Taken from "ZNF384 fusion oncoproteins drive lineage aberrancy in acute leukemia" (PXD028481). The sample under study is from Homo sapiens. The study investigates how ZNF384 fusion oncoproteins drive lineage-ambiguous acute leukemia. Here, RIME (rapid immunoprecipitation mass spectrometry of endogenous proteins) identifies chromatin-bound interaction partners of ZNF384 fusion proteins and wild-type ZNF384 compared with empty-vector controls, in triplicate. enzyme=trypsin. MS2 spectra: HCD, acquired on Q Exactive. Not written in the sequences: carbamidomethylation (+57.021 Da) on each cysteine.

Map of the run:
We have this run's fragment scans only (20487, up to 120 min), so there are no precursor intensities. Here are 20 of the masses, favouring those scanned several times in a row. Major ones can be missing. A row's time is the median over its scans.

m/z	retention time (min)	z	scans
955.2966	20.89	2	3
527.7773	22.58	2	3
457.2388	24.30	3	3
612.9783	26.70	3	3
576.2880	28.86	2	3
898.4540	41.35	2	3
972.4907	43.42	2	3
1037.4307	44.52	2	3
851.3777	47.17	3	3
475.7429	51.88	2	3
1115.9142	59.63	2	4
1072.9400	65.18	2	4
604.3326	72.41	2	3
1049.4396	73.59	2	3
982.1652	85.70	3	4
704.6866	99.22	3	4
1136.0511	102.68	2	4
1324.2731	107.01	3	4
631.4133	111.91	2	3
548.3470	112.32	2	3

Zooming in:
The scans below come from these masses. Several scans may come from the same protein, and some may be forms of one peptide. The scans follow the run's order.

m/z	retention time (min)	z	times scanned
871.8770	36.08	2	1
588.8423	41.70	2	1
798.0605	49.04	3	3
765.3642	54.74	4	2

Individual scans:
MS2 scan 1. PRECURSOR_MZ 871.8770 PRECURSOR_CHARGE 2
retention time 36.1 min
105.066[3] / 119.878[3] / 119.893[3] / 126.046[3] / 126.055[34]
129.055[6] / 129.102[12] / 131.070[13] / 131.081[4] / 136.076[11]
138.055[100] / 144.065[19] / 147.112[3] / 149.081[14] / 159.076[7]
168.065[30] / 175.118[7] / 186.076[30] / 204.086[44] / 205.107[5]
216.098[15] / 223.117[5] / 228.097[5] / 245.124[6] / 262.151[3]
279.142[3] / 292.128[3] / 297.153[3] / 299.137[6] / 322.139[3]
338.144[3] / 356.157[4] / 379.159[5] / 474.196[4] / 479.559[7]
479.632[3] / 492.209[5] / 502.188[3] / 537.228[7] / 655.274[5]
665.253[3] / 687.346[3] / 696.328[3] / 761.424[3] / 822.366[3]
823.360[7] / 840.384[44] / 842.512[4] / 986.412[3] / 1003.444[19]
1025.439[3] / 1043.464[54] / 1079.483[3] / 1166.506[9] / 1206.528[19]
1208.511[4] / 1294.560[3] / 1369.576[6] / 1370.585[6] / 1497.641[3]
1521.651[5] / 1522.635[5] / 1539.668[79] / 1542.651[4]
Peak identities:
m/z 175.12: y1+ +R
m/z 262.15: y2+ +S
m/z 840.38: y8+
m/z 1003.44: y9+ +Y
m/z 1166.51: y10+ +Y
m/z 1294.56: y11+ +Q
m/z 159.08: b2+ +GT
m/z 537.23: b5+ +SQY
m/z 245.12: y2-NH3+
m/z 822.37: y8-H2O+
m/z 823.36: y8-NH3+
m/z 986.41: y9-NH3+
m/z 228.10: b3-H2O+
m/z 356.16: b4-H2O+
m/z 131.08: a2+
m/z 138.06: ox HexNAc fragment
m/z 144.07: ox HexNAc fragment
m/z 168.07: ox HexNAc-2H2O
m/z 186.08: ox HexNAc-H2O
m/z 204.09: ox HexNAc
m/z 1539.67: Y0+
m/z 216.10: internal SQ
m/z 292.13: internal QY
m/z 379.16: internal SQY
m/z 492.21: internal PSYSG
m/z 136.08: imm(Y)
Interpretation: GTSQYYPSYSGSSR and O-linked sugar of composition HexNAc1 (+203.079 Da), position not fixed by the fragments
Match probability: 90%
Other possibilities: nothing close

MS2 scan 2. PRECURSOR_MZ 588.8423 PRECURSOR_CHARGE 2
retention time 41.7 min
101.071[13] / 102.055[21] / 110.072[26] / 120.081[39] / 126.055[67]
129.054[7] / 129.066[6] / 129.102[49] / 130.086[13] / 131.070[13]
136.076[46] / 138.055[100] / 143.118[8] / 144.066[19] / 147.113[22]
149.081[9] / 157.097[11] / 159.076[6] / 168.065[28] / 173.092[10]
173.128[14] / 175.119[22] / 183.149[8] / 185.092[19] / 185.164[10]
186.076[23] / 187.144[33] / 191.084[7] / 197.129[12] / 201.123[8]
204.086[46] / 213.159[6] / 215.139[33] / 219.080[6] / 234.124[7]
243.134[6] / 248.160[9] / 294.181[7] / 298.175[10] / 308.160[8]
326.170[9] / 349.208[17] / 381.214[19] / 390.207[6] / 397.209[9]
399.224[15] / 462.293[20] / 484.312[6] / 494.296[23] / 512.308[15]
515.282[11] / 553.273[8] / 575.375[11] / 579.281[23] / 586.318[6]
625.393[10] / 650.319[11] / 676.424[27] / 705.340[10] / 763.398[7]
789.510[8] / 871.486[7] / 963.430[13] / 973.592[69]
Peak identities:
m/z 147.11: y1+ +K
m/z 248.16: y2+ +T
m/z 349.21: y3+ +T
m/z 462.29: y4+ +I
m/z 575.38: y5+ +I
m/z 676.42: y6+ +T
m/z 789.51: y7+ +I
m/z 185.09: b2+ +SP
m/z 298.18: b3+ +I
m/z 399.22: b4+ +T
m/z 512.31: b5+ +I
m/z 625.39: b6+ +I
m/z 129.10: y1-H2O+
m/z 130.09: y1-NH3+
m/z 381.21: b4-H2O+
m/z 494.30: b5-H2O+
m/z 157.10: a2+
m/z 484.31: a5+
m/z 138.06: ox HexNAc fragment
m/z 144.07: ox HexNAc fragment
m/z 168.07: ox HexNAc-2H2O
m/z 186.08: ox HexNAc-H2O
m/z 204.09: ox HexNAc
m/z 973.59: Y0+
m/z 187.14: internal IT-CO
m/z 197.13: internal IT-H2O
m/z 215.14: internal IT
Interpretation: SPITIITTK, carrying O-linked sugar of composition HexNAc1 (+203.079 Da) at an undetermined site
Match probability: 90%
Other possibilities: nothing close

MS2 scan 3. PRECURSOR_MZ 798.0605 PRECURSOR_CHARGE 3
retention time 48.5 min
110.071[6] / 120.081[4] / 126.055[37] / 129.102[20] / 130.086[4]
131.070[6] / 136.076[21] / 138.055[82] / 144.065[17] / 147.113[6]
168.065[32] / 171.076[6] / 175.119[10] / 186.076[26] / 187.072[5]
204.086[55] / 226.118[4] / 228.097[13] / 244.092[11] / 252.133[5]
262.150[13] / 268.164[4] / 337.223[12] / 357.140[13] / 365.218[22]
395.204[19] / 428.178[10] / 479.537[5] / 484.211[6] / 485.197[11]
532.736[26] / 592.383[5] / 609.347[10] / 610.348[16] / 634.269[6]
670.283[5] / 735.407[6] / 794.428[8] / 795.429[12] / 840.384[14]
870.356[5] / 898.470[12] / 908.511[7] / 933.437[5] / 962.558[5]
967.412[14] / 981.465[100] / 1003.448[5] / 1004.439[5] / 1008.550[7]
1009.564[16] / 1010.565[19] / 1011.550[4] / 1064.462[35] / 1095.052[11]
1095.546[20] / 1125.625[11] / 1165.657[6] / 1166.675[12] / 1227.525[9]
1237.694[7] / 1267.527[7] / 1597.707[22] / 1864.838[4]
Peak identities:
m/z 175.12: y1+ +R
m/z 395.20: y3+ +YG
m/z 870.36: y8+
m/z 967.41: y9+ +P
m/z 484.21: y9++
m/z 1064.46: y10+ +P
m/z 532.74: y10++
m/z 1227.53: y11+ +Y
m/z 1597.71: y15+
m/z 981.47: y19++
m/z 592.38: b6+
m/z 962.56: b10+
m/z 1125.63: b11+ +Y
m/z 138.06: ox HexNAc fragment
m/z 144.07: ox HexNAc fragment
m/z 168.07: ox HexNAc-2H2O
m/z 186.08: ox HexNAc-H2O
m/z 204.09: ox HexNAc
m/z 1095.05: Y0++
m/z 187.07: internal GE
m/z 252.13: internal PPG
m/z 268.16: internal PGL
m/z 365.22: internal PPGL
m/z 136.08: imm(Y)
m/z 1095.55: Y0++ iso1
Interpretation: KVPPGLPSSVYPPSSGEDYGR and O-linked sugar of composition HexNAc1 (+203.079 Da), position not fixed by the fragments
Match probability: 90%
Other possibilities: nothing close

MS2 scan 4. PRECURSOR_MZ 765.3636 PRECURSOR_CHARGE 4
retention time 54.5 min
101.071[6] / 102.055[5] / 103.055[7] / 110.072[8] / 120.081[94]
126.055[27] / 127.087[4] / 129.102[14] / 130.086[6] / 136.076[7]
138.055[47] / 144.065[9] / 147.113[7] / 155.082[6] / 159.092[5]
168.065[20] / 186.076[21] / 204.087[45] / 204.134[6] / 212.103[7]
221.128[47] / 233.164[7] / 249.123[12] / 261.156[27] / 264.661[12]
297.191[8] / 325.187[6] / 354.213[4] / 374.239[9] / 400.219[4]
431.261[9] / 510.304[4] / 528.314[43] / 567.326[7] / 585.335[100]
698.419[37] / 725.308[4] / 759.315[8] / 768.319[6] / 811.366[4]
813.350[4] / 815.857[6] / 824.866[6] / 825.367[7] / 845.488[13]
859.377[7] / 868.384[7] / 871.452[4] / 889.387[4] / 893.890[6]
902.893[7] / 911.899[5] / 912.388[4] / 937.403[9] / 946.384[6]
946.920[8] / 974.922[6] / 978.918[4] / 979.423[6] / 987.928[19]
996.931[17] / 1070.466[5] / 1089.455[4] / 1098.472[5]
Peak identities: no assignments
Interpretation: no reliable match

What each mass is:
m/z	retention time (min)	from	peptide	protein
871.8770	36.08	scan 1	GTSQYYPSYSGSSR with O-linked sugar of composition HexNAc1 (+203.079 Da) (unlocalised)	TCF3
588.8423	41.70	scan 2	SPITIITTK and O-linked sugar of composition HexNAc1 (+203.079 Da), position not fixed by the fragments	HCFC1
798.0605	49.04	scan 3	KVPPGLPSSVYPPSSGEDYGR and O-linked sugar of composition HexNAc1 (+203.079 Da), position not fixed by the fragments	TCF3
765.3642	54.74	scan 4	unassigned	-

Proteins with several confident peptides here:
- Scans 1 and 3: 2 peptides of Transcription factor E2-alpha (TCF3, P15923). These scans cover residues 145-158 and 175-195 of its 654 residues.